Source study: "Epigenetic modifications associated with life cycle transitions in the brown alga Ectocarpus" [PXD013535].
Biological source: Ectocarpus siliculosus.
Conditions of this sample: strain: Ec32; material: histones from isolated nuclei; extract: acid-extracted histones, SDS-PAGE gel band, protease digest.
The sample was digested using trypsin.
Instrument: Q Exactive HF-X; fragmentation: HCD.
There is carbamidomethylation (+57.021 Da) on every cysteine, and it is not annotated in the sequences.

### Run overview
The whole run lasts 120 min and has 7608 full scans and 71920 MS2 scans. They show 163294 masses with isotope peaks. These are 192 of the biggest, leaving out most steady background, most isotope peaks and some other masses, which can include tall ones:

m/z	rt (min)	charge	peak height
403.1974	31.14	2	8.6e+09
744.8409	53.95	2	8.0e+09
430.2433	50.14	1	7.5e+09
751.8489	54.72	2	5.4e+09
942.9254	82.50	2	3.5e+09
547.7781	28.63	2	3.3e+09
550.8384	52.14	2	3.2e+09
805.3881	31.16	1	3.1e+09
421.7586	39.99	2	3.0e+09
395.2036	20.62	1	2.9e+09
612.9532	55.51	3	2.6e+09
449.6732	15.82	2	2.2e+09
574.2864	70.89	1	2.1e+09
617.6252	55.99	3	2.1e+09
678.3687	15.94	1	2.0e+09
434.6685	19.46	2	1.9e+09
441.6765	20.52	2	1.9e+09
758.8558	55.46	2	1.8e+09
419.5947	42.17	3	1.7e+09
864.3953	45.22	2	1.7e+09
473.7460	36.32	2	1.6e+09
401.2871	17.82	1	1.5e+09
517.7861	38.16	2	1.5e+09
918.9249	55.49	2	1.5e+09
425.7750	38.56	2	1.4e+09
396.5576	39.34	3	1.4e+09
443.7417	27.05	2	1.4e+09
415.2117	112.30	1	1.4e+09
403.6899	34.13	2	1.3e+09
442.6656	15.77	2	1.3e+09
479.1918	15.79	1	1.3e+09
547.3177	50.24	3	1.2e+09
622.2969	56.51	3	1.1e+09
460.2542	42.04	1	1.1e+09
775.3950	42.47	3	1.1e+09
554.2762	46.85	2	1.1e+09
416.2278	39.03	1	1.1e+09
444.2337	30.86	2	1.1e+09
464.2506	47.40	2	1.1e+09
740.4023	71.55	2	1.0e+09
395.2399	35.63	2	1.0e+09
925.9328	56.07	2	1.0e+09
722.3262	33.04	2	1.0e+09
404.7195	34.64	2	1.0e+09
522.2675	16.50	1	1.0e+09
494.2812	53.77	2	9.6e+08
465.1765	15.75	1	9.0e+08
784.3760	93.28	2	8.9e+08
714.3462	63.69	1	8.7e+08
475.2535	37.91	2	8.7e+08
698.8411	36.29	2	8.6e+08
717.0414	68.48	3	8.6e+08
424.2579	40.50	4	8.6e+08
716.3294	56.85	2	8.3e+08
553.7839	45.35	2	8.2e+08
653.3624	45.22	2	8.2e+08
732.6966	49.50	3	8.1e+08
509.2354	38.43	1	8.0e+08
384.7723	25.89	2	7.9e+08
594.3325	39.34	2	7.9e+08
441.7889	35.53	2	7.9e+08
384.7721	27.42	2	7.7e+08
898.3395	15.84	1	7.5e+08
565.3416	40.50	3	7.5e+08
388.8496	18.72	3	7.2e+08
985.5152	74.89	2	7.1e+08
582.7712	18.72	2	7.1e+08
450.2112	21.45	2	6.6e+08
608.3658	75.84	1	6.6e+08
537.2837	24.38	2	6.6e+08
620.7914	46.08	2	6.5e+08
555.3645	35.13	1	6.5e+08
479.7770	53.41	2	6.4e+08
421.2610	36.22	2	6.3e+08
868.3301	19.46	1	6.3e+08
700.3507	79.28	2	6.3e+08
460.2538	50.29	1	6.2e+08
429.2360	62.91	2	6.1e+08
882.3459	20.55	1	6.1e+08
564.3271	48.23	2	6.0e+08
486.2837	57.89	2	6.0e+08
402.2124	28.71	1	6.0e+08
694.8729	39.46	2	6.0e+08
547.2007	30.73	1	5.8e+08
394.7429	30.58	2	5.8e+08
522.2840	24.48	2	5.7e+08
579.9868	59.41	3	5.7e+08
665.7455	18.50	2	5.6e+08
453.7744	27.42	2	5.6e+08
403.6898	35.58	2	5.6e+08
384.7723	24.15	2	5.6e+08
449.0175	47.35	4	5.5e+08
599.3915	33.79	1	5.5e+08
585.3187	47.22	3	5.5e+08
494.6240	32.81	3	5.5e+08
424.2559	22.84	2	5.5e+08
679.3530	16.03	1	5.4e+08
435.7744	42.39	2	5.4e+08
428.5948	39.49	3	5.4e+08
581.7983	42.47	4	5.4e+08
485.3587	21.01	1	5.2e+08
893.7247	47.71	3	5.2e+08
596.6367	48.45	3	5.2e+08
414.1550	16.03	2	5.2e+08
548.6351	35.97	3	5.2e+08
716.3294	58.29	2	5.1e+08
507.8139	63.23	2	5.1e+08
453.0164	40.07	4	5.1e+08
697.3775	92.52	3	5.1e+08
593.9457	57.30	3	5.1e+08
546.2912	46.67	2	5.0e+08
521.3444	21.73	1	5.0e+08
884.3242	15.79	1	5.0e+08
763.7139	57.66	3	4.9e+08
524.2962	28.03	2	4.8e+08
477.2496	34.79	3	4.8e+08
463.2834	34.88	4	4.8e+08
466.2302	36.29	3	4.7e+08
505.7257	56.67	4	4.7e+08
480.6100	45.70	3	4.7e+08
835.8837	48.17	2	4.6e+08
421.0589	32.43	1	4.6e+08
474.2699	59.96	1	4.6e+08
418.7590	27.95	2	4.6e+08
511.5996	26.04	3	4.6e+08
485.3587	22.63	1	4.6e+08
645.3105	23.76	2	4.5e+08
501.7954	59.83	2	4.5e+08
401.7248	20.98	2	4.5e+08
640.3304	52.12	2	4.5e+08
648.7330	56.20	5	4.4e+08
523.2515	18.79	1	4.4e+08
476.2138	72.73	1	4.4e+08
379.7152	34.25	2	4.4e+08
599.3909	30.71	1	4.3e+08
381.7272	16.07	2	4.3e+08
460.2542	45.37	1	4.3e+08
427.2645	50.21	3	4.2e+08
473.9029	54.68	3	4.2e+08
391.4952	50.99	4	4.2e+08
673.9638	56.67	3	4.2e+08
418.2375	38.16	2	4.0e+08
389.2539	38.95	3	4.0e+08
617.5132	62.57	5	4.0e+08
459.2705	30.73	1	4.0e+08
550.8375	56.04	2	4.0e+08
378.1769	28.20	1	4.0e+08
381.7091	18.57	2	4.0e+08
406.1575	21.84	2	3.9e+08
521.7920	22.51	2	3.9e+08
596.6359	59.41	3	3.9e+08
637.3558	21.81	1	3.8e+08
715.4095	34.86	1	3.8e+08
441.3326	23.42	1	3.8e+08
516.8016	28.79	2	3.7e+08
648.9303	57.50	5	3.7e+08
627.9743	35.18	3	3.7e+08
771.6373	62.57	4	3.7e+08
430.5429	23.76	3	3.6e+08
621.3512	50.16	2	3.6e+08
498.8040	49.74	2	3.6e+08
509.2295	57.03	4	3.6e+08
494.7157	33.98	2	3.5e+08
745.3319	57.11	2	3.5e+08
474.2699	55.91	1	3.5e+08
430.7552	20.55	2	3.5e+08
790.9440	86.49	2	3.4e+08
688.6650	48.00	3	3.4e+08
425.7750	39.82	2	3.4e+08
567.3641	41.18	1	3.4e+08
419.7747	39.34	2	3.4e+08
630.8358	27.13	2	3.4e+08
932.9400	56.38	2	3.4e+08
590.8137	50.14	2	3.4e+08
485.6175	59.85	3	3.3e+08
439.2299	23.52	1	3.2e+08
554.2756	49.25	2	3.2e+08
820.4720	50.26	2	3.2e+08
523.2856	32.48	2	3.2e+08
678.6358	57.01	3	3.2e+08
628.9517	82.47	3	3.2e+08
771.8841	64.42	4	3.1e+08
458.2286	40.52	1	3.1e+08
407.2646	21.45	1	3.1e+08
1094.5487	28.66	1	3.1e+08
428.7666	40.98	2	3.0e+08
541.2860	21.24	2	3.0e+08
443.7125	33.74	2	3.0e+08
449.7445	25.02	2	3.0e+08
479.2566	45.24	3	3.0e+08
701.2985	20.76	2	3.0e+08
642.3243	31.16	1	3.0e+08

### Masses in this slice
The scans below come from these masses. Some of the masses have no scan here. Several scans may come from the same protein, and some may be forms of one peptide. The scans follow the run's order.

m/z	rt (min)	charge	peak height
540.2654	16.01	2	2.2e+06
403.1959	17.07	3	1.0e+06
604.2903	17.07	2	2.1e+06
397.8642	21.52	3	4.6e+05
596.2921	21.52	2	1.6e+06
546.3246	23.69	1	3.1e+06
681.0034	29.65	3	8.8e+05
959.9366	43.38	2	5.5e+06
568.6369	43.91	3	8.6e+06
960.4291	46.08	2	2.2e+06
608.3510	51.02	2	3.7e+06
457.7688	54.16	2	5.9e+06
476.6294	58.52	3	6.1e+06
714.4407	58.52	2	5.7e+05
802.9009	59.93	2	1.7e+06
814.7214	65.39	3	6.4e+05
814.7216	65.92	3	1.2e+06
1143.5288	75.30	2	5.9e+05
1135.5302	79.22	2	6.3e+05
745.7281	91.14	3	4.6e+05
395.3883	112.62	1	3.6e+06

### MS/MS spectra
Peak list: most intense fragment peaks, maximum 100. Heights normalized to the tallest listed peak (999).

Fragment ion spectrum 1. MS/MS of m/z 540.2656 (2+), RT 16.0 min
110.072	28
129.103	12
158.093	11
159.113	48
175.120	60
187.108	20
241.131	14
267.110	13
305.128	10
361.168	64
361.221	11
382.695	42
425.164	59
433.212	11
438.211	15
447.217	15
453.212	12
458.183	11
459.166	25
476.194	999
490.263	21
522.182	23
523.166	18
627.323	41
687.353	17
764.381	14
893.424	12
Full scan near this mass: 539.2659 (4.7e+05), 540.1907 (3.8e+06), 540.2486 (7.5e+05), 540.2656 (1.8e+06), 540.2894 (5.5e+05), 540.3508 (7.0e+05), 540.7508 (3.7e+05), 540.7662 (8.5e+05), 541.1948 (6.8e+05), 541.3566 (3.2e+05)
What it could be:
1. SVEHHESVR (very strong, 99%)
Peak identities: 175.12 [y1] | 361.22 [y3] | 490.26 [y4] | 627.32 [y5] | 764.38 [y6] | 382.70 [y6^2+] | 893.42 [y7] | 447.22 [y7^2+] | 187.11 [b2] | 453.21 [b4] | 158.09 [y1-17] | 438.21 [y7-18^2+] | 159.11 [a2] | 110.07 [Imm-H]

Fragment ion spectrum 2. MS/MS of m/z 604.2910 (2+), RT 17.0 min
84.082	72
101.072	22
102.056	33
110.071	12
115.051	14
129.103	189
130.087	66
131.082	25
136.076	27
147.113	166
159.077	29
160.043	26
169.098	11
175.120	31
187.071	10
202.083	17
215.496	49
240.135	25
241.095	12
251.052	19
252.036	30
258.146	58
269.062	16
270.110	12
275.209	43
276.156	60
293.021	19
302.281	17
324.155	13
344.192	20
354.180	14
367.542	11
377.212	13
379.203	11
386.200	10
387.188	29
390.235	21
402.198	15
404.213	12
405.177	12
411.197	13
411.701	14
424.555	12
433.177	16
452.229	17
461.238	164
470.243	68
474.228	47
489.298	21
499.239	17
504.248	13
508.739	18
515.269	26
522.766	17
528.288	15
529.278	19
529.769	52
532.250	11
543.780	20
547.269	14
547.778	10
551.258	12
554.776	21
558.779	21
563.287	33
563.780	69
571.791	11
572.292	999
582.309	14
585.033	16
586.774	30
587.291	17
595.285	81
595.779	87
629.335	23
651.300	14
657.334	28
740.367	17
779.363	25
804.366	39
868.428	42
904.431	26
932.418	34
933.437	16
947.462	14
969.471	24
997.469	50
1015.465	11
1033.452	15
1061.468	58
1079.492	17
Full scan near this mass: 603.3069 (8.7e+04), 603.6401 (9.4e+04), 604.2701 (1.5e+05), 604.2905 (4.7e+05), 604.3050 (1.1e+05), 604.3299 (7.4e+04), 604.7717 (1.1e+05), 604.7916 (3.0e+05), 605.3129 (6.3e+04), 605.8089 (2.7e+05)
What it could be:
1. GGSGLREM(+15.99)QEK (very strong, 99%)
Peak identities: 147.11 [y1] | 276.16 [y2] | 404.21 [y3] | 547.27 [y9^2+] | 115.05 [b2] | 202.08 [b3] | 528.29 [b6] | 657.33 [b7] | 804.37 [b8] | 932.42 [b9] | 1061.47 [b10] | 129.10 [y1-18] | 130.09 [y1-17] | 258.15 [y2-18] | 386.20 [y3-18] | 387.19 [y3-17] | 515.27 [y9-64^2+] | 241.10 [b4-18] | 354.18 [b5-18] | 740.37 [b8-64] | 868.43 [b9-64] | 997.47 [b10-64] | 629.34 [a7] | 904.43 [a9] | 572.29 [prec-64^2+] | 595.29 [prec-18^2+] | 595.78 [prec-17^2+] | 84.08 [Imm-K-17] | 101.07 [Imm-Q] | 102.06 [Imm-E]

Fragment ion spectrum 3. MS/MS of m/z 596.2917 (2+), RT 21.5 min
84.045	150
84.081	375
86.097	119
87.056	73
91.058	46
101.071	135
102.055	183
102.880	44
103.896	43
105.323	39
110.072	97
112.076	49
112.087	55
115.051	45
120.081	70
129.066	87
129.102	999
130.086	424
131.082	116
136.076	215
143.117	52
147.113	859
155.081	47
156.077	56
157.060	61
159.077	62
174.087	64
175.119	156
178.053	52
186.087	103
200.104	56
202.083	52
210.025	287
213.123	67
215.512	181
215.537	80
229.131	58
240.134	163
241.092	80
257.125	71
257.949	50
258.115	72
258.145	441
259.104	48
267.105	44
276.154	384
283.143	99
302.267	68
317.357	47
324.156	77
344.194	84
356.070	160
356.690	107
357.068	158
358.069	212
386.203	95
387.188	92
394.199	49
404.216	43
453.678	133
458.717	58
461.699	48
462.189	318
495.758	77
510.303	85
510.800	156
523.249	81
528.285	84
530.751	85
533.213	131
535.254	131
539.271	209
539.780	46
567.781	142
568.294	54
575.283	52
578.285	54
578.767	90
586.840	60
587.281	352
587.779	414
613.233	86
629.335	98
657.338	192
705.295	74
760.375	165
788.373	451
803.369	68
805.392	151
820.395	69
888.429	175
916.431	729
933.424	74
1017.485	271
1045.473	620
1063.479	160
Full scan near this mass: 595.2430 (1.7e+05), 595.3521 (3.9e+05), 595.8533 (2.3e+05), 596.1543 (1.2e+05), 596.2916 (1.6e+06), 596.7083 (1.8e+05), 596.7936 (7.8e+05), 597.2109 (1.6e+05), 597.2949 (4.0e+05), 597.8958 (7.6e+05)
Relative to scan 2, the neutral mass is about 16.00 Da lighter. The peaks in common include scan 2's b2, b3, b6, b7, y1, y2 and y3. Moved by the same mass, divided by the ion's charge: scan 2's b8 to 788.37, b9 to 916.43, b10 to 1045.47, y9^2+ to 539.27.
What it could be:
1. GGSGLREMQEK (very strong, 99%)
Peak identities: 147.11 [y1] | 276.15 [y2] | 404.22 [y3] | 535.25 [y4] | 820.40 [y6] | 495.76 [y8^2+] | 539.27 [y9^2+] | 567.78 [y10^2+] | 115.05 [b2] | 202.08 [b3] | 259.10 [b4] | 528.29 [b6] | 657.34 [b7] | 788.37 [b8] | 916.43 [b9] | 458.72 [b9^2+] | 1045.47 [b10] | 523.25 [b10^2+] | 129.10 [y1-18] | 130.09 [y1-17] | 258.15 [y2-18] | 386.20 [y3-18] | 387.19 [y3-17] | 803.37 [y6-17] | 530.75 [y9-17^2+] | 241.09 [b4-18] | 87.06 [a2] | 174.09 [a3] | 629.34 [a7] | 760.38 [a8] | 1017.49 [a10] | 587.28 [prec-18^2+] | 587.78 [prec-17^2+] | 84.05 [Imm-E-18] | 84.08 [Imm-K-17] | 86.10 [Imm-L/I] | 101.07 [Imm-Q] | 102.06 [Imm-E] | 112.09 [Imm-R-17]

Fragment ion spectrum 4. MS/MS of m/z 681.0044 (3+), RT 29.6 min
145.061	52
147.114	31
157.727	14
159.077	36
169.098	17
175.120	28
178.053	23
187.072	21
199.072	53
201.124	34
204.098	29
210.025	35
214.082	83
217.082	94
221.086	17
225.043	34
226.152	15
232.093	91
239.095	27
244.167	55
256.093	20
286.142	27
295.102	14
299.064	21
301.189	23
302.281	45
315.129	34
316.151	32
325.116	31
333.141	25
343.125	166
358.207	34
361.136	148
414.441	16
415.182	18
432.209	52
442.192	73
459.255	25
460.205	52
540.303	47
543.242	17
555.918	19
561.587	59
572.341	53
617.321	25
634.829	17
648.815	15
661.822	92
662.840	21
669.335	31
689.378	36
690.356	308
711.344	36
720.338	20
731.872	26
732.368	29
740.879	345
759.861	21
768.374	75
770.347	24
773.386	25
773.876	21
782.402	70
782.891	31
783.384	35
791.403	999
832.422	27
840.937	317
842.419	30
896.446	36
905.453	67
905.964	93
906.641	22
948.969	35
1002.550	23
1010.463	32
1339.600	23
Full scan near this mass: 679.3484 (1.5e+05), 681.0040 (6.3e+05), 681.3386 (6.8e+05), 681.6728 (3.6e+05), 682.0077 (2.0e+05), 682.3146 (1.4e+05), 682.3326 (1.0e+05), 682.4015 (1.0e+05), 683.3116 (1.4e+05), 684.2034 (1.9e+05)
What it could be:
1. SGSEVTTGGGEHRVDITGGPK (very strong, 99%)
Peak identities: 147.11 [y1] | 244.17 [y2] | 301.19 [y3] | 358.21 [y4] | 459.26 [y5] | 572.34 [y6] | 540.30 [y10^2+] | 690.36 [y14^2+] | 740.88 [y15^2+] | 791.40 [y16^2+] | 840.94 [y17^2+] | 905.45 [y18^2+] | 948.97 [y19^2+] | 145.06 [b2] | 232.09 [b3] | 361.14 [b4] | 460.21 [b5] | 731.87 [y15-18^2+] | 732.37 [y15-17^2+] | 782.40 [y16-18^2+] | 782.89 [y16-17^2+] | 832.42 [y17-17^2+] | 896.45 [y18-18^2+] | 214.08 [b3-18] | 343.13 [b4-18] | 442.19 [b5-18] | 543.24 [b6-18] | 204.10 [a3] | 333.14 [a4] | 432.21 [a5] | 159.08 [int. TG] | 187.07 [int. GE] | 199.07 [int. SE-18] | 201.12 [int. VT] | 217.08 [int. SE] | 316.15 [int. SEV]

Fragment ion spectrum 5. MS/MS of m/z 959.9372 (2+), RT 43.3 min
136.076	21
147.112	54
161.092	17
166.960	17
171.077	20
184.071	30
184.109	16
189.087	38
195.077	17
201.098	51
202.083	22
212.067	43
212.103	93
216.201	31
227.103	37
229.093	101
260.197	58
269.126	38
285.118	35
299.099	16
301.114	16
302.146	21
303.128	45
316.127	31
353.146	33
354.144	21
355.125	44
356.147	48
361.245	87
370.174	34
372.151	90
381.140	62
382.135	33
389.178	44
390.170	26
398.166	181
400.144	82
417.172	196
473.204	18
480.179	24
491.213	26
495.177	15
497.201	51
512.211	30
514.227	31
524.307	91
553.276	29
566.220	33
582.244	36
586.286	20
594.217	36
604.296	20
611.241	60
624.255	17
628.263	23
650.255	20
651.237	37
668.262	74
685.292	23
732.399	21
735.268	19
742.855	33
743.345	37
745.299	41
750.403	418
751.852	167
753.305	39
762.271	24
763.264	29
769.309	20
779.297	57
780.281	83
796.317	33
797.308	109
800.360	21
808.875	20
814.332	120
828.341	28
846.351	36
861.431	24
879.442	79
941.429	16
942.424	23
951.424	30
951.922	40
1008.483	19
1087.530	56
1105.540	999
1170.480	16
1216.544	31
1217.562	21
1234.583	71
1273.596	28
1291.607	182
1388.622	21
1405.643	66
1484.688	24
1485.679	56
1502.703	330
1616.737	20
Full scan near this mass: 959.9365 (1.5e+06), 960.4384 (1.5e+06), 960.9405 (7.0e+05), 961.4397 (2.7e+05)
What it could be:
1. TSNNPNGEPEEPEYTLK (very strong, 99%)
Peak identities: 147.11 [y1] | 260.20 [y2] | 361.25 [y3] | 524.31 [y4] | 750.40 [y6] | 879.44 [y7] | 1008.48 [y8] | 1105.54 [y9] | 553.28 [y9^2+] | 1234.58 [y10] | 1291.61 [y11] | 1405.64 [y12] | 1502.70 [y13] | 751.85 [y13^2+] | 1616.74 [y14] | 808.88 [y14^2+] | 189.09 [b2] | 303.13 [b3] | 417.17 [b4] | 514.23 [b5] | 628.26 [b6] | 685.29 [b7] | 814.33 [b8] | 732.40 [y6-18] | 861.43 [y7-18] | 1087.53 [y9-18] | 1217.56 [y10-17] | 1273.60 [y11-18] | 1388.62 [y12-17] | 1484.69 [y13-18] | 1485.68 [y13-17] | 742.86 [y13-18^2+] | 743.35 [y13-17^2+] | 800.36 [y14-17^2+] | 171.08 [b2-18] | 285.12 [b3-18] | 400.14 [b4-17] | 497.20 [b5-17] | 611.24 [b6-17] | 668.26 [b7-17] | 796.32 [b8-18] | 797.31 [b8-17] | 161.09 [a2] | 389.18 [a4] | 951.42 [prec-17^2+] | 184.07 [int. SN-18] | 184.11 [int. NP-28] | 201.10 [int. NN-28] | 202.08 [int. SN] | 212.10 [int. NP] | 227.10 [int. EP] | 229.09 [int. NN] | 269.13 [int. PNG] | 301.11 [int. NGE] | 316.13 [int. SNN] | 356.15 [int. EPE] | 398.17 [int. PNGE] | 491.21 [int. PEYT] | 582.24 [int. PEEPE] | 604.30 [int. PEYTL] | 745.30 [int. PEEPEY] | 136.08 [Imm-Y] | 951.92 [prec-17^2+ M+1]

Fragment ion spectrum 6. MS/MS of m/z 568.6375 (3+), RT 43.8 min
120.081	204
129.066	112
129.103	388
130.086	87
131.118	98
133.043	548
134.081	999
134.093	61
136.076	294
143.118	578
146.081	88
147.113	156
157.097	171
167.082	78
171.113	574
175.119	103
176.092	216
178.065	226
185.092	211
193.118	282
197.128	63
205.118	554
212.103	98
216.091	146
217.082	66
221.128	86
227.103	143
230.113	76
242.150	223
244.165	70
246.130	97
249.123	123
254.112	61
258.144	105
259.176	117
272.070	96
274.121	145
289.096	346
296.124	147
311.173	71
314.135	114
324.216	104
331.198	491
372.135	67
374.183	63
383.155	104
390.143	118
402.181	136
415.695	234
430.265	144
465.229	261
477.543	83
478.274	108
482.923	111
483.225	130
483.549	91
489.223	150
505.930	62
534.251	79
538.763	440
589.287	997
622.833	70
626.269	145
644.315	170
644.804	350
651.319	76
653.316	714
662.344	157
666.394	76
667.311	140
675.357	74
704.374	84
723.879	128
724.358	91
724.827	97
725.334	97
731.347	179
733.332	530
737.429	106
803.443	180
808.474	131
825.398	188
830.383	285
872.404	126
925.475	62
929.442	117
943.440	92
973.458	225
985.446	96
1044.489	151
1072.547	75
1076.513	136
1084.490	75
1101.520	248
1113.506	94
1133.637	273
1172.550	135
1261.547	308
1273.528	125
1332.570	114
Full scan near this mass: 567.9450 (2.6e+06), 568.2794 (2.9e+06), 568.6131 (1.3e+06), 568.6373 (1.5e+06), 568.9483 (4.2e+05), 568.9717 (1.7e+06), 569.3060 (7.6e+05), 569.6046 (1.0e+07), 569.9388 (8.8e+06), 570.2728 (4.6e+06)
What it could be:
1. VASPSEPEVAAVHVPSK (very strong, 99%)
Peak identities: 147.11 [y1] | 331.20 [y3] | 430.27 [y4] | 666.39 [y6] | 737.43 [y7] | 808.47 [y8] | 1133.64 [y11] | 675.36 [y13^2+] | 723.88 [y14^2+] | 482.92 [y14^3+] | 171.11 [b2] | 258.14 [b3] | 129.10 [y1-18] | 130.09 [y1-17] | 157.10 [y3-18^2+] | 622.83 [y12-18^2+] | 143.12 [a2]

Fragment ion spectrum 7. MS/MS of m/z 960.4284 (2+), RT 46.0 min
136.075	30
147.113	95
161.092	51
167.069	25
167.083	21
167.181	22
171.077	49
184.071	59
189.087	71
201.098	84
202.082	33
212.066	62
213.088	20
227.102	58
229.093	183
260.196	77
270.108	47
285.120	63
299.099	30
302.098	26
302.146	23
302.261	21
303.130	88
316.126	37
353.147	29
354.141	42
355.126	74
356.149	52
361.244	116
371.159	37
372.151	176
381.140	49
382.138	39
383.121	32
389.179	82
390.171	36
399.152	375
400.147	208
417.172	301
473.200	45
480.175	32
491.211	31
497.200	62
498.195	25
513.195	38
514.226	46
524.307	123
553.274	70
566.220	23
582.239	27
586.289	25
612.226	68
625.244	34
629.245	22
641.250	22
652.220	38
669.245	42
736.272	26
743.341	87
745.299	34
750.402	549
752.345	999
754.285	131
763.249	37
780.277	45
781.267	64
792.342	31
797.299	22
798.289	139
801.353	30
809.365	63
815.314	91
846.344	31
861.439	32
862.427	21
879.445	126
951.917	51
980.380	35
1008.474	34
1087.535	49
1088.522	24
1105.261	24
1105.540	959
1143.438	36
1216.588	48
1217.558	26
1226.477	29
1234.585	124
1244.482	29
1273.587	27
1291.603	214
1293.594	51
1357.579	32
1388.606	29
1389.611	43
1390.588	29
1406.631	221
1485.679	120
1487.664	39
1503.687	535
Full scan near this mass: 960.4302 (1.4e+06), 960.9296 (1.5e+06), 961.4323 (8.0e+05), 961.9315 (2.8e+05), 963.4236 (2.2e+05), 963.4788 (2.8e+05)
Compared with scan 5, the neutral mass is about 0.98 Da heavier. The peaks in common include scan 5's y3, y4, y6, y7, y9, y9^2+, y10 and y11. Moved by the same mass, divided by the ion's charge: scan 5's b6 to 629.25, b8 to 815.31, y12 to 1406.63, y13 to 1503.69, y13^2+ to 752.35.
What it could be:
1. TSNNPN(+0.98)GEPEEPEYTLK (very strong, 99%)
Peak identities: 147.11 [y1] | 260.20 [y2] | 361.24 [y3] | 524.31 [y4] | 750.40 [y6] | 879.45 [y7] | 1105.54 [y9] | 553.27 [y9^2+] | 1234.59 [y10] | 1291.60 [y11] | 1406.63 [y12] | 1503.69 [y13] | 752.35 [y13^2+] | 809.37 [y14^2+] | 189.09 [b2] | 303.13 [b3] | 417.17 [b4] | 514.23 [b5] | 629.25 [b6] | 815.31 [b8] | 861.44 [y7-18] | 862.43 [y7-17] | 1087.54 [y9-18] | 1088.52 [y9-17] | 1217.56 [y10-17] | 1273.59 [y11-18] | 1388.61 [y12-18] | 1389.61 [y12-17] | 1485.68 [y13-18] | 743.34 [y13-18^2+] | 171.08 [b2-18] | 285.12 [b3-18] | 400.15 [b4-17] | 497.20 [b5-17] | 612.23 [b6-17] | 669.25 [b7-17] | 797.30 [b8-18] | 798.29 [b8-17] | 161.09 [a2] | 389.18 [a4] | 951.92 [prec-17^2+] | 184.07 [int. SN-18] | 201.10 [int. NN-28] | 202.08 [int. SN] | 213.09 [int. PN(+0.98)] | 227.10 [int. EP] | 229.09 [int. NN] | 270.11 [int. PN(+0.98)G] | 302.10 [int. N(+0.98)GE] | 316.13 [int. SNN] | 399.15 [int. PN(+0.98)GE] | 491.21 [int. PEYT] | 582.24 [int. PEEPE] | 625.24 [int. PN(+0.98)GEPE] | 745.30 [int. PEEPEY] | 136.08 [Imm-Y]

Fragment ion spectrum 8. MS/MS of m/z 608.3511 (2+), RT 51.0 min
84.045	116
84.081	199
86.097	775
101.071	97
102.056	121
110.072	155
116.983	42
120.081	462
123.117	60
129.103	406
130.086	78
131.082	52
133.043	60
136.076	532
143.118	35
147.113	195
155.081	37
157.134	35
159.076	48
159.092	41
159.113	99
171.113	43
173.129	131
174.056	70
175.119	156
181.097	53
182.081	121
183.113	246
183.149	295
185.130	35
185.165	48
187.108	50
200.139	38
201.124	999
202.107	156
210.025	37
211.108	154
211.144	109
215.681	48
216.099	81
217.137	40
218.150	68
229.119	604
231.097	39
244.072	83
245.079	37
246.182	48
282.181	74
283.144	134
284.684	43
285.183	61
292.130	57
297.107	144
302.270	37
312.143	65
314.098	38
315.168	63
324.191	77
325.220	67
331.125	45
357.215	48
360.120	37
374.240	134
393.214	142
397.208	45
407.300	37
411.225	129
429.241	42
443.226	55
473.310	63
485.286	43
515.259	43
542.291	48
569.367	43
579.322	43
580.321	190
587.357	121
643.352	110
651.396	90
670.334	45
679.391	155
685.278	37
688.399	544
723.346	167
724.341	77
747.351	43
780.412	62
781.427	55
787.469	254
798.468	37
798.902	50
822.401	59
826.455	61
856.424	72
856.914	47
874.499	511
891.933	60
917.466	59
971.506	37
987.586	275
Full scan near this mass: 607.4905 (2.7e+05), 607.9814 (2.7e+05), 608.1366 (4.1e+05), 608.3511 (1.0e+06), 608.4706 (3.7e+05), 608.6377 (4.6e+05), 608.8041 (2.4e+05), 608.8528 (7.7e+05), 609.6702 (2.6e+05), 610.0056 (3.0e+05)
What it could be:
1. EVLSVTNVQVK (very strong, 99%)
Peak identities: 147.11 [y1] | 246.18 [y2] | 374.24 [y3] | 473.31 [y4] | 587.36 [y5] | 688.40 [y6] | 787.47 [y7] | 874.50 [y8] | 987.59 [y9] | 229.12 [b2] | 129.10 [y1-18] | 130.09 [y1-17] | 357.22 [y3-17] | 485.29 [y9-18^2+] | 211.11 [b2-18] | 324.19 [b3-18] | 411.23 [b4-18] | 102.06 [a1] | 201.12 [a2] | 159.11 [int. SV-28] | 187.11 [int. SV] | 216.10 [int. TN] | 315.17 [int. VTN] | 443.23 [int. TNVQ] | 84.05 [Imm-E-18] | 84.08 [Imm-K-17] | 86.10 [Imm-L/I] | 101.07 [Imm-Q]

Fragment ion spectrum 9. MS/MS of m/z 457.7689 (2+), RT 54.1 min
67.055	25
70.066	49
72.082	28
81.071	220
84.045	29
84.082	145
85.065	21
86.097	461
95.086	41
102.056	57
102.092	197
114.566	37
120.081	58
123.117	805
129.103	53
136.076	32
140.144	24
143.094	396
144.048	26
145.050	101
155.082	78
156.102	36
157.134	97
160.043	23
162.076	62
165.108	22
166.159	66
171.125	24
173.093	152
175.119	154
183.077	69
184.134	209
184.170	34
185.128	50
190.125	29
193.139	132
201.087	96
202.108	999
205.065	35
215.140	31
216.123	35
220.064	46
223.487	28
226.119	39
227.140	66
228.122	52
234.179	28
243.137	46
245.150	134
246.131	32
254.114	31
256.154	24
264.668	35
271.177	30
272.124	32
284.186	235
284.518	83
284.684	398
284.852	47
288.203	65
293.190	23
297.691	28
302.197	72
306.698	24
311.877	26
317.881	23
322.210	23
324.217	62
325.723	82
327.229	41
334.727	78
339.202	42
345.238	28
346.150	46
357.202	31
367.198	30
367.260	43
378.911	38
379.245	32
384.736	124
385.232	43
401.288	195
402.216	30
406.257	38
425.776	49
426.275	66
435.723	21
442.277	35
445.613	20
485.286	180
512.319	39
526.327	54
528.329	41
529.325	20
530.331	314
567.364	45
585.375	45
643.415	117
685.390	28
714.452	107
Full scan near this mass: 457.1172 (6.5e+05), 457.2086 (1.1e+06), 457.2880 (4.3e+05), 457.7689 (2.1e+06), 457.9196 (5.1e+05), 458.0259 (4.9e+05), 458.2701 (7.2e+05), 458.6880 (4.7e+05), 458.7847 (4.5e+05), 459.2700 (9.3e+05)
What it could be:
1. EAALELIR (strong, 90%)
Peak identities: 175.12 [y1] | 288.20 [y2] | 401.29 [y3] | 530.33 [y4] | 643.42 [y5] | 322.21 [y5^2+] | 714.45 [y6] | 201.09 [b2] | 272.12 [b3] | 271.18 [y2-17] | 512.32 [y4-18] | 384.74 [y7-17^2+] | 183.08 [b2-18] | 254.11 [b3-18] | 367.20 [b4-18] | 102.06 [a1] | 173.09 [a2] | 84.05 [Imm-E-18] | 86.10 [Imm-L/I]

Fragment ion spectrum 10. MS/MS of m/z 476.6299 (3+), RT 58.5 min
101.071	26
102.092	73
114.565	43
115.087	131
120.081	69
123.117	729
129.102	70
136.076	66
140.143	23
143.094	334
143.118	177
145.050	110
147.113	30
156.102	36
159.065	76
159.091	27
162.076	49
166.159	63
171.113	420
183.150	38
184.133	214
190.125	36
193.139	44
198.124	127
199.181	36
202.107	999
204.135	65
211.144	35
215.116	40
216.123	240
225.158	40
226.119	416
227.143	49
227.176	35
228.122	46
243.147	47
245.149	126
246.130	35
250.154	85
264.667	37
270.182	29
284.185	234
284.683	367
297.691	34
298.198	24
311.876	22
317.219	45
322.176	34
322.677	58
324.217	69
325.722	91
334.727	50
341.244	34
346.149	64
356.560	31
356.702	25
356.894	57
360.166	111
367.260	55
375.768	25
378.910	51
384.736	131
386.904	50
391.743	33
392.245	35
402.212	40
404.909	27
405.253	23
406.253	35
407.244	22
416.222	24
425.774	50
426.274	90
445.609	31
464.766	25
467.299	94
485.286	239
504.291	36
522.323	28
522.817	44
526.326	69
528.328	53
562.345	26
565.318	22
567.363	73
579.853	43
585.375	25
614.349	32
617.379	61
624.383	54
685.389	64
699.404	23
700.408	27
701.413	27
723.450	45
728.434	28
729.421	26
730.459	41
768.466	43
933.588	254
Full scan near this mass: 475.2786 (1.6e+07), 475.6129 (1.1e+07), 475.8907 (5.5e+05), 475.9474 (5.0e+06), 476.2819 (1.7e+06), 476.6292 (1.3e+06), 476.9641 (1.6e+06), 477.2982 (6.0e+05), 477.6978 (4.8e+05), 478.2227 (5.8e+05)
What it could be:
1. VAVPQPLVGHIIGK (very strong, 99%)
Peak identities: 147.11 [y1] | 204.14 [y2] | 317.22 [y3] | 567.36 [y5] | 284.19 [y5^2+] | 624.38 [y6] | 723.45 [y7] | 933.59 [y9] | 467.30 [y9^2+] | 579.85 [y11^2+] | 386.90 [y11^3+] | 171.11 [b2] | 270.18 [b3] | 129.10 [y1-18] | 522.82 [y10-17^2+] | 143.12 [a2] | 101.07 [Imm-Q]

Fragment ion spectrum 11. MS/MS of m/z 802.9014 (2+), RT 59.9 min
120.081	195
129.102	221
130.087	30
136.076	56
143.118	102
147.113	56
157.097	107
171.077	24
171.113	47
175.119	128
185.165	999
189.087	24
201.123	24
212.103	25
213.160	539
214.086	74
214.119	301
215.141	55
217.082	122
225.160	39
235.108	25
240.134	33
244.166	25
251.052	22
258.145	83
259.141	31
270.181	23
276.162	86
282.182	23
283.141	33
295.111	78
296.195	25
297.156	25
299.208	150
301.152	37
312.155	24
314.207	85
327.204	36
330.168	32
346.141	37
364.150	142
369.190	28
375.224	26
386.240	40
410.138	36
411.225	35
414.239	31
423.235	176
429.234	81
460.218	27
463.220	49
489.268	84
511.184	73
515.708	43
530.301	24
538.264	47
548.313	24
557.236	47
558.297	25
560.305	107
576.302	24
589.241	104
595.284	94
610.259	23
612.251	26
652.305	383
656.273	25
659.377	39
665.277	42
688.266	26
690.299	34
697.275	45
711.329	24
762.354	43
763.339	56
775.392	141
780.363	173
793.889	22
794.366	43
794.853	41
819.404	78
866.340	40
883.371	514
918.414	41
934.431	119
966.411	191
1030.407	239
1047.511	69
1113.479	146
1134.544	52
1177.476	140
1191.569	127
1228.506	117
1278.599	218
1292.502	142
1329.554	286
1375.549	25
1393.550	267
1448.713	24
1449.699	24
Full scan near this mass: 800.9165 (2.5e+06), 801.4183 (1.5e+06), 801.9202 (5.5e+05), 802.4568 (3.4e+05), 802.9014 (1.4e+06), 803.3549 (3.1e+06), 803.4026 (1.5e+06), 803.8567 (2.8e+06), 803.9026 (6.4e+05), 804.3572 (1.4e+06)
What it could be:
1. GVGLSGSLDCVANVEK (very strong, 99%)
Peak identities: 147.11 [y1] | 375.22 [y3] | 489.27 [y4] | 560.31 [y5] | 659.38 [y6] | 819.40 [y7] | 934.43 [y8] | 1047.51 [y9] | 1134.54 [y10] | 1191.57 [y11] | 1278.60 [y12] | 1448.71 [y14] | 157.10 [b2] | 214.12 [b3] | 327.20 [b4] | 414.24 [b5] | 130.09 [y1-17] | 258.15 [y2-18] | 129.10 [a2] | 299.21 [a4] | 386.24 [a5] | 793.89 [prec-18^2+]

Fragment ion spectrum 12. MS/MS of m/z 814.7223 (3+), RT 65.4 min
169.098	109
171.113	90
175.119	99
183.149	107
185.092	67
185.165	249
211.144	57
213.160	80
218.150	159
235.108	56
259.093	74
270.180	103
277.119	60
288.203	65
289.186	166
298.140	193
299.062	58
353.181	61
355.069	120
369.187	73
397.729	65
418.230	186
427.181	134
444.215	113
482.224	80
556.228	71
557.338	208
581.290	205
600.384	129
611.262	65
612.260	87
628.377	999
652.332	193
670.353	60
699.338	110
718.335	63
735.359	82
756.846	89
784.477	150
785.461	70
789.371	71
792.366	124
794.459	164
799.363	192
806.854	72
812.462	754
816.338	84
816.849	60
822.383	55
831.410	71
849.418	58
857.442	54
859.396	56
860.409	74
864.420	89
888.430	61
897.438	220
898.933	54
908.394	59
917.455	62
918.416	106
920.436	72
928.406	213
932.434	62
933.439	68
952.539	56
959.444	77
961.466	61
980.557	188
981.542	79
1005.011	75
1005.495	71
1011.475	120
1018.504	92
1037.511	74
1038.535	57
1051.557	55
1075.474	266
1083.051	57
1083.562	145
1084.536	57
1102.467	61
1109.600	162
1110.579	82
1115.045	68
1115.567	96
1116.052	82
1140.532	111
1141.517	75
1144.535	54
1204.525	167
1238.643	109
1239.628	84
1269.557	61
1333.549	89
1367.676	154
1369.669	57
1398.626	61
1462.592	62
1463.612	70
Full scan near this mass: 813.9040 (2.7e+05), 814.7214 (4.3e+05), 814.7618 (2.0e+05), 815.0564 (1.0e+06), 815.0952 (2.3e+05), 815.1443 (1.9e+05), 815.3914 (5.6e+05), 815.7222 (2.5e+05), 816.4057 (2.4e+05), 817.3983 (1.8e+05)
What it could be:
1. RVTSLAPSPAEEEFEM(+15.99)AYEAAK (very strong, 99%)
Peak identities: 218.15 [y2] | 289.19 [y3] | 418.23 [y4] | 581.29 [y5] | 652.33 [y6] | 799.36 [y7] | 928.41 [y8] | 1075.47 [y9] | 1204.53 [y10] | 1333.55 [y11] | 1462.59 [y12] | 557.34 [b5] | 628.38 [b6] | 812.46 [b8] | 980.56 [b10] | 1109.60 [b11] | 1238.64 [b12] | 1367.68 [b13] | 1011.48 [y9-64] | 1269.56 [y11-64] | 806.85 [y14-18^2+] | 794.46 [b8-18] | 397.73 [b8-18^2+] | 600.38 [a6] | 169.10 [int. AP] | 185.09 [int. PS] | 235.11 [int. AY] | 259.09 [int. EE] | 277.12 [int. EF] | 298.14 [int. PAE] | 353.18 [int. APSP] | 427.18 [int. PAEE] | 482.22 [int. PSPAE] | 556.23 [int. PAEEE]

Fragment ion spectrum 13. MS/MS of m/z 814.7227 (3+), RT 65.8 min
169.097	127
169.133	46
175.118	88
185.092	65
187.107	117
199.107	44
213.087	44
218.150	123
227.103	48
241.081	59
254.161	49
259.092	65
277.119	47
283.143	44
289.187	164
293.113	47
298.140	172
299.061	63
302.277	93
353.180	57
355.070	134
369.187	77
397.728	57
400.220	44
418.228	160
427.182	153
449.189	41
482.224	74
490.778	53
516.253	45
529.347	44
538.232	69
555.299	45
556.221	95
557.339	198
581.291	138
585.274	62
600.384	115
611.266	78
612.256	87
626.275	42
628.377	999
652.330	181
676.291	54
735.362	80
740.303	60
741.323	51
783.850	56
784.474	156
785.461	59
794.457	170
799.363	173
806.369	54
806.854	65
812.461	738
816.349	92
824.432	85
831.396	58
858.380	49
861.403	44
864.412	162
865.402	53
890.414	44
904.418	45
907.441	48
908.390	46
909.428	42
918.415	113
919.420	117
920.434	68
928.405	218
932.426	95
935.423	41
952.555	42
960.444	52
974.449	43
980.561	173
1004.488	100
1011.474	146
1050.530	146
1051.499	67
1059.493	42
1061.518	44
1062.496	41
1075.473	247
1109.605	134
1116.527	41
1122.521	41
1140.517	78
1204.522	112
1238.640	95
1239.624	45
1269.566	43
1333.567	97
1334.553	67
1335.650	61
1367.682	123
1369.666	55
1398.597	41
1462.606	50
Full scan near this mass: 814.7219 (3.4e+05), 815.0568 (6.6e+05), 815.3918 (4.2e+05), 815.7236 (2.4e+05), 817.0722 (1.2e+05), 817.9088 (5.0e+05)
Same precursor as scan 12 and at about the same time. Recurring here: scan 12's y5, y6, y7, y8, y9, y10, y11 and y12.
What it could be:
1. RVTSLAPSPAEEEFEM(+15.99)AYEAAK (very strong, 99%)
Peak identities: 218.15 [y2] | 289.19 [y3] | 418.23 [y4] | 581.29 [y5] | 652.33 [y6] | 799.36 [y7] | 928.41 [y8] | 1075.47 [y9] | 538.23 [y9^2+] | 1204.52 [y10] | 1333.57 [y11] | 1462.61 [y12] | 557.34 [b5] | 628.38 [b6] | 812.46 [b8] | 980.56 [b10] | 490.78 [b10^2+] | 1109.61 [b11] | 555.30 [b11^2+] | 1238.64 [b12] | 1367.68 [b13] | 400.22 [y4-18] | 735.36 [y7-64] | 864.41 [y8-64] | 1011.47 [y9-64] | 1140.52 [y10-64] | 1269.57 [y11-64] | 1398.60 [y12-64] | 806.85 [y14-18^2+] | 794.46 [b8-18] | 397.73 [b8-18^2+] | 529.35 [a5] | 600.38 [a6] | 952.56 [a10] | 169.10 [int. AP] | 185.09 [int. PS] | 241.08 [int. EE-18] | 259.09 [int. EE] | 277.12 [int. EF] | 293.11 [int. YE] | 298.14 [int. PAE] | 353.18 [int. APSP] | 427.18 [int. PAEE] | 482.22 [int. PSPAE] | 556.22 [int. PAEEE] | 611.27 [int. PSPAEE]

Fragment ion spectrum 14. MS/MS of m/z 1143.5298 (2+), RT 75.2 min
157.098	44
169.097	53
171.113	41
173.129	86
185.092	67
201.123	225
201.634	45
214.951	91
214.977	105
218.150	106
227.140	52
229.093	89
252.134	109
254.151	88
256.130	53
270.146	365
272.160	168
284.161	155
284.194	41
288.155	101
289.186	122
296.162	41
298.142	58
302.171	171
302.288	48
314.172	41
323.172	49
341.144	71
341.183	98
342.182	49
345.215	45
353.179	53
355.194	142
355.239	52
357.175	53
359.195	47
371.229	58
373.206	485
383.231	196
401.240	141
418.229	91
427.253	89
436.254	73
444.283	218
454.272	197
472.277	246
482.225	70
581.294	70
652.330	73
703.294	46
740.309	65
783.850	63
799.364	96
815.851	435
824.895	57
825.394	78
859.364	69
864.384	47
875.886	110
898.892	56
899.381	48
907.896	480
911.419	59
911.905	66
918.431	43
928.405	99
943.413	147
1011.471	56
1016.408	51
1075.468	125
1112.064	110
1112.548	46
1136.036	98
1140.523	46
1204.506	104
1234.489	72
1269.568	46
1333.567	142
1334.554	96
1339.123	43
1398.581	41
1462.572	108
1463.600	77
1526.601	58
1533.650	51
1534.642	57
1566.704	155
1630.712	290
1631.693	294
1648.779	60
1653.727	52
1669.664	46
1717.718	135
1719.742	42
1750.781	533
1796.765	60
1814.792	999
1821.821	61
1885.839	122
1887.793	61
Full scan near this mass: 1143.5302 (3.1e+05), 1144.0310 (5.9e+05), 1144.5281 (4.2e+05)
Compared with scan 12, the neutral mass is about 156.10 Da lighter. The peaks in common include that scan's y4, y5, y6, y7, y8, y9, y10 and y11. Moved by the same mass: scan 12's b5 to 401.24 (b4 here), b6 to 472.28 (b5 here).
What it could be:
1. VTSLAPSPAEEEFEM(+15.99)AYEAAK (very strong, 99%)
Peak identities: 218.15 [y2] | 289.19 [y3] | 418.23 [y4] | 581.29 [y5] | 652.33 [y6] | 799.36 [y7] | 928.41 [y8] | 1075.47 [y9] | 1204.51 [y10] | 1333.57 [y11] | 1533.65 [y13] | 1630.71 [y14] | 815.85 [y14^2+] | 1717.72 [y15] | 859.36 [y15^2+] | 1814.79 [y16] | 907.90 [y16^2+] | 1885.84 [y17] | 943.41 [y17^2+] | 201.12 [b2] | 288.16 [b3] | 401.24 [b4] | 472.28 [b5] | 272.16 [y3-17] | 1011.47 [y9-64] | 1140.52 [y10-64] | 1269.57 [y11-64] | 1566.70 [y14-64] | 783.85 [y14-64^2+] | 1653.73 [y15-64] | 1750.78 [y16-64] | 1796.77 [y16-18] | 898.89 [y16-18^2+] | 899.38 [y16-17^2+] | 1821.82 [y17-64] | 270.15 [b3-18] | 383.23 [b4-18] | 454.27 [b5-18] | 173.13 [a2] | 444.28 [a5] | 157.10 [int. PS-28] | 169.10 [int. AP] | 185.09 [int. PS] | 256.13 [int. APS] | 284.16 [int. TSL-18] | 298.14 [int. PAE] | 302.17 [int. TSL] | 353.18 [int. APSP] | 373.21 [int. TSLA] | 482.23 [int. PSPAE] | 703.29 [int. PAEEEF] | 1534.64 [y13 M+1]

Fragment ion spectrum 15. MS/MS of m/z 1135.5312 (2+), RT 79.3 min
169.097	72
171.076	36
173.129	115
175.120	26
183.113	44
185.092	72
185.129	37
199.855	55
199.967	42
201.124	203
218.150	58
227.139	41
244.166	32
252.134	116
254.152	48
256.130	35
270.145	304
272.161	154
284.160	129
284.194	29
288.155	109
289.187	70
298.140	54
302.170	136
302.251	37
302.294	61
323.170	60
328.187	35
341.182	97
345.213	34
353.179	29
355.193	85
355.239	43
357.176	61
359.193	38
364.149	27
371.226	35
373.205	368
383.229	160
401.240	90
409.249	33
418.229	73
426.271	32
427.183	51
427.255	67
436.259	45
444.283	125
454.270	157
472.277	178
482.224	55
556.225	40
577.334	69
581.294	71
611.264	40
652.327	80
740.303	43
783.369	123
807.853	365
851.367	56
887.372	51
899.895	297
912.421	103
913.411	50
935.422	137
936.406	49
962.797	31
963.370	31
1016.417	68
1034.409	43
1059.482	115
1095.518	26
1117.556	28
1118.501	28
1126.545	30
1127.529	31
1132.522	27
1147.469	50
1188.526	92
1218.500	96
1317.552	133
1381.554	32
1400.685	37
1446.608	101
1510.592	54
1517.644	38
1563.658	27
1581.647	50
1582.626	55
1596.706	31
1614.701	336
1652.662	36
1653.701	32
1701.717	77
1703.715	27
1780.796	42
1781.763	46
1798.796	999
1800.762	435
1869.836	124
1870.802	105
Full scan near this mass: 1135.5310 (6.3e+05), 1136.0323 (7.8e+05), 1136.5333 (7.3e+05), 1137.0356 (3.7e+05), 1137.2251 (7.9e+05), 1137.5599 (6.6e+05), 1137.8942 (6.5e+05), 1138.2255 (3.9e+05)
Relative to scan 14, this peptide measures about 16.00 Da lighter. Shared peaks include that scan's b3, b4, b5, y2, y3, y4, y5 and y6. Moved by the same mass: scan 14's y7 to 783.37, y8 to 912.42, y9 to 1059.48, y10 to 1188.53, y11 to 1317.55.
What it could be:
1. VTSLAPSPAEEEFEMAYEAAK (very strong, 99%)
Peak identities: 218.15 [y2] | 289.19 [y3] | 418.23 [y4] | 581.29 [y5] | 652.33 [y6] | 783.37 [y7] | 912.42 [y8] | 1059.48 [y9] | 1188.53 [y10] | 1317.55 [y11] | 1446.61 [y12] | 1517.64 [y13] | 1614.70 [y14] | 807.85 [y14^2+] | 1701.72 [y15] | 851.37 [y15^2+] | 1798.80 [y16] | 899.90 [y16^2+] | 1869.84 [y17] | 935.42 [y17^2+] | 201.12 [b2] | 288.16 [b3] | 401.24 [b4] | 472.28 [b5] | 272.16 [y3-17] | 1596.71 [y14-18] | 1781.76 [y16-17] | 183.11 [b2-18] | 270.15 [b3-18] | 383.23 [b4-18] | 454.27 [b5-18] | 173.13 [a2] | 444.28 [a5] | 169.10 [int. AP] | 185.09 [int. PS] | 185.13 [int. LA] | 256.13 [int. APS] | 284.16 [int. TSL-18] | 298.14 [int. PAE] | 302.17 [int. TSL] | 364.15 [int. AYE] | 373.21 [int. TSLA] | 427.18 [int. PAEE] | 482.22 [int. PSPAE] | 556.23 [int. PAEEE] | 611.26 [int. PSPAEE]

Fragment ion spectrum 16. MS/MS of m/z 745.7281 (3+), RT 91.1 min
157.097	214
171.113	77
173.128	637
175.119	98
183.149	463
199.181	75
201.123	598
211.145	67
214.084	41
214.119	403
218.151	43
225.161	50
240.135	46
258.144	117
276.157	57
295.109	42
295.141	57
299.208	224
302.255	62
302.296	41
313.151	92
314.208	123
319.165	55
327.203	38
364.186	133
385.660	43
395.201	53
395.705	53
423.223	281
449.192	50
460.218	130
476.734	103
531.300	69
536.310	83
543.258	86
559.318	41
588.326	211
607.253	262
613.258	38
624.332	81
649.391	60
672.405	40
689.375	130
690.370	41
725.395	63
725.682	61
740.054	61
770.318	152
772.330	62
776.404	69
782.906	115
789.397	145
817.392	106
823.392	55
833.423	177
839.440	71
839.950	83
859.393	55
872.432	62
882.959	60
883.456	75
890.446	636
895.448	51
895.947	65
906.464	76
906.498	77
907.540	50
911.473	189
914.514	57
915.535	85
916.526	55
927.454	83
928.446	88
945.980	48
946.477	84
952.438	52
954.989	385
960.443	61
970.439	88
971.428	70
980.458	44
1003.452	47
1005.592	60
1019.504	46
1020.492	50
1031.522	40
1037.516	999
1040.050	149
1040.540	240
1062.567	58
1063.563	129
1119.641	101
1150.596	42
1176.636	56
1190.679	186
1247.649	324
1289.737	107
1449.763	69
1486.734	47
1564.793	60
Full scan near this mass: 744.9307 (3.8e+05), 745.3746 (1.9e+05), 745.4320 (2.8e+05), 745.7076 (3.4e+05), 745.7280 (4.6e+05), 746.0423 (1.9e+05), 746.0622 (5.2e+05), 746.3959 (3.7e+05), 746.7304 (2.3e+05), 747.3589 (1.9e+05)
Compared with scan 11, this peptide measures about 630.37 Da heavier. Recurring here: scan 11's b2, b3 and b4. Moved by the same mass: that scan's y3 to 1005.59 (y8 here), y4 to 1119.64 (y9 here), y5 to 1190.68 (y10 here), y6 to 1289.74 (y11 here), y7 to 1449.76 (y12 here).
What it could be:
1. GVGLSGSLDCVANVEKLIFEK (very strong, 99%)
Peak identities: 276.16 [y2] | 423.22 [y3] | 536.31 [y4] | 649.39 [y5] | 1005.59 [y8] | 1119.64 [y9] | 1190.68 [y10] | 1289.74 [y11] | 1449.76 [y12] | 725.40 [y12^2+] | 1564.79 [y13] | 782.91 [y13^2+] | 839.44 [y14^2+] | 882.96 [y15^2+] | 911.47 [y16^2+] | 954.99 [y17^2+] | 1040.05 [y19^2+] | 157.10 [b2] | 214.12 [b3] | 327.20 [b4] | 258.14 [y2-18] | 945.98 [y17-18^2+] | 946.48 [y17-17^2+] | 1031.52 [y19-17^2+] | 299.21 [a4] | 740.05 [prec-17^3+] | 883.46 [y15^2+ M+1]

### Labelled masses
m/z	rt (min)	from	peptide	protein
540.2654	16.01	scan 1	SVEHHESVR	K Homology domain-containing protein (D8LLL1)
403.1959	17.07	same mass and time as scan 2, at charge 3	GGSGLREM(+15.99)QEK	K Homology domain-containing protein (D8LLL1)
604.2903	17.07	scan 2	GGSGLREM(+15.99)QEK	K Homology domain-containing protein (D8LLL1)
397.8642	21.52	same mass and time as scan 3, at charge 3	GGSGLREMQEK	K Homology domain-containing protein (D8LLL1)
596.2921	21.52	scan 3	GGSGLREMQEK	K Homology domain-containing protein (D8LLL1)
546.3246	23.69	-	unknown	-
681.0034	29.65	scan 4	SGSEVTTGGGEHRVDITGGPK	K Homology domain-containing protein (D8LLL1)
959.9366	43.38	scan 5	TSNNPNGEPEEPEYTLK	K Homology domain-containing protein (D8LLL1)
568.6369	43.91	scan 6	VASPSEPEVAAVHVPSK	K Homology domain-containing protein (D8LLL1)
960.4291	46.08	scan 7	TSNNPN(+0.98)GEPEEPEYTLK	K Homology domain-containing protein (D8LLL1)
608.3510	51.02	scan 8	EVLSVTNVQVK	K Homology domain-containing protein (D8LLL1)
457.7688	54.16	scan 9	EAALELIR	K Homology domain-containing protein (D8LLL1)
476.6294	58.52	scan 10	VAVPQPLVGHIIGK	K Homology domain-containing protein (D8LLL1)
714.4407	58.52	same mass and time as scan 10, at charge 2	VAVPQPLVGHIIGK	K Homology domain-containing protein (D8LLL1)
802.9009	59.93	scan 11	GVGLSGSLDCVANVEK	K Homology domain-containing protein (D8LLL1)
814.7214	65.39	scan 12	RVTSLAPSPAEEEFEM(+15.99)AYEAAK	K Homology domain-containing protein (D8LLL1)
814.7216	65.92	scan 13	RVTSLAPSPAEEEFEM(+15.99)AYEAAK	K Homology domain-containing protein (D8LLL1)
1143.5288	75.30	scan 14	VTSLAPSPAEEEFEM(+15.99)AYEAAK	K Homology domain-containing protein (D8LLL1)
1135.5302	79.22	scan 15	VTSLAPSPAEEEFEMAYEAAK	K Homology domain-containing protein (D8LLL1)
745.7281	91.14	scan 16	GVGLSGSLDCVANVEKLIFEK	K Homology domain-containing protein (D8LLL1)
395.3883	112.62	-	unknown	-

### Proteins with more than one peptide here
- Scans 1, 2, 3, 4, 5, 6, 7, 8, 9, 10, 11, 12, 13, 14, 15 and 16: 12 peptides of K Homology domain-containing protein (Esi_0037_0044, D8LLL1). These scans cover residues 82-90, 115-125, 146-166, 171-192, 274-281, 290-306, 334-354, 372-402 and 409-419 of its 762 residues.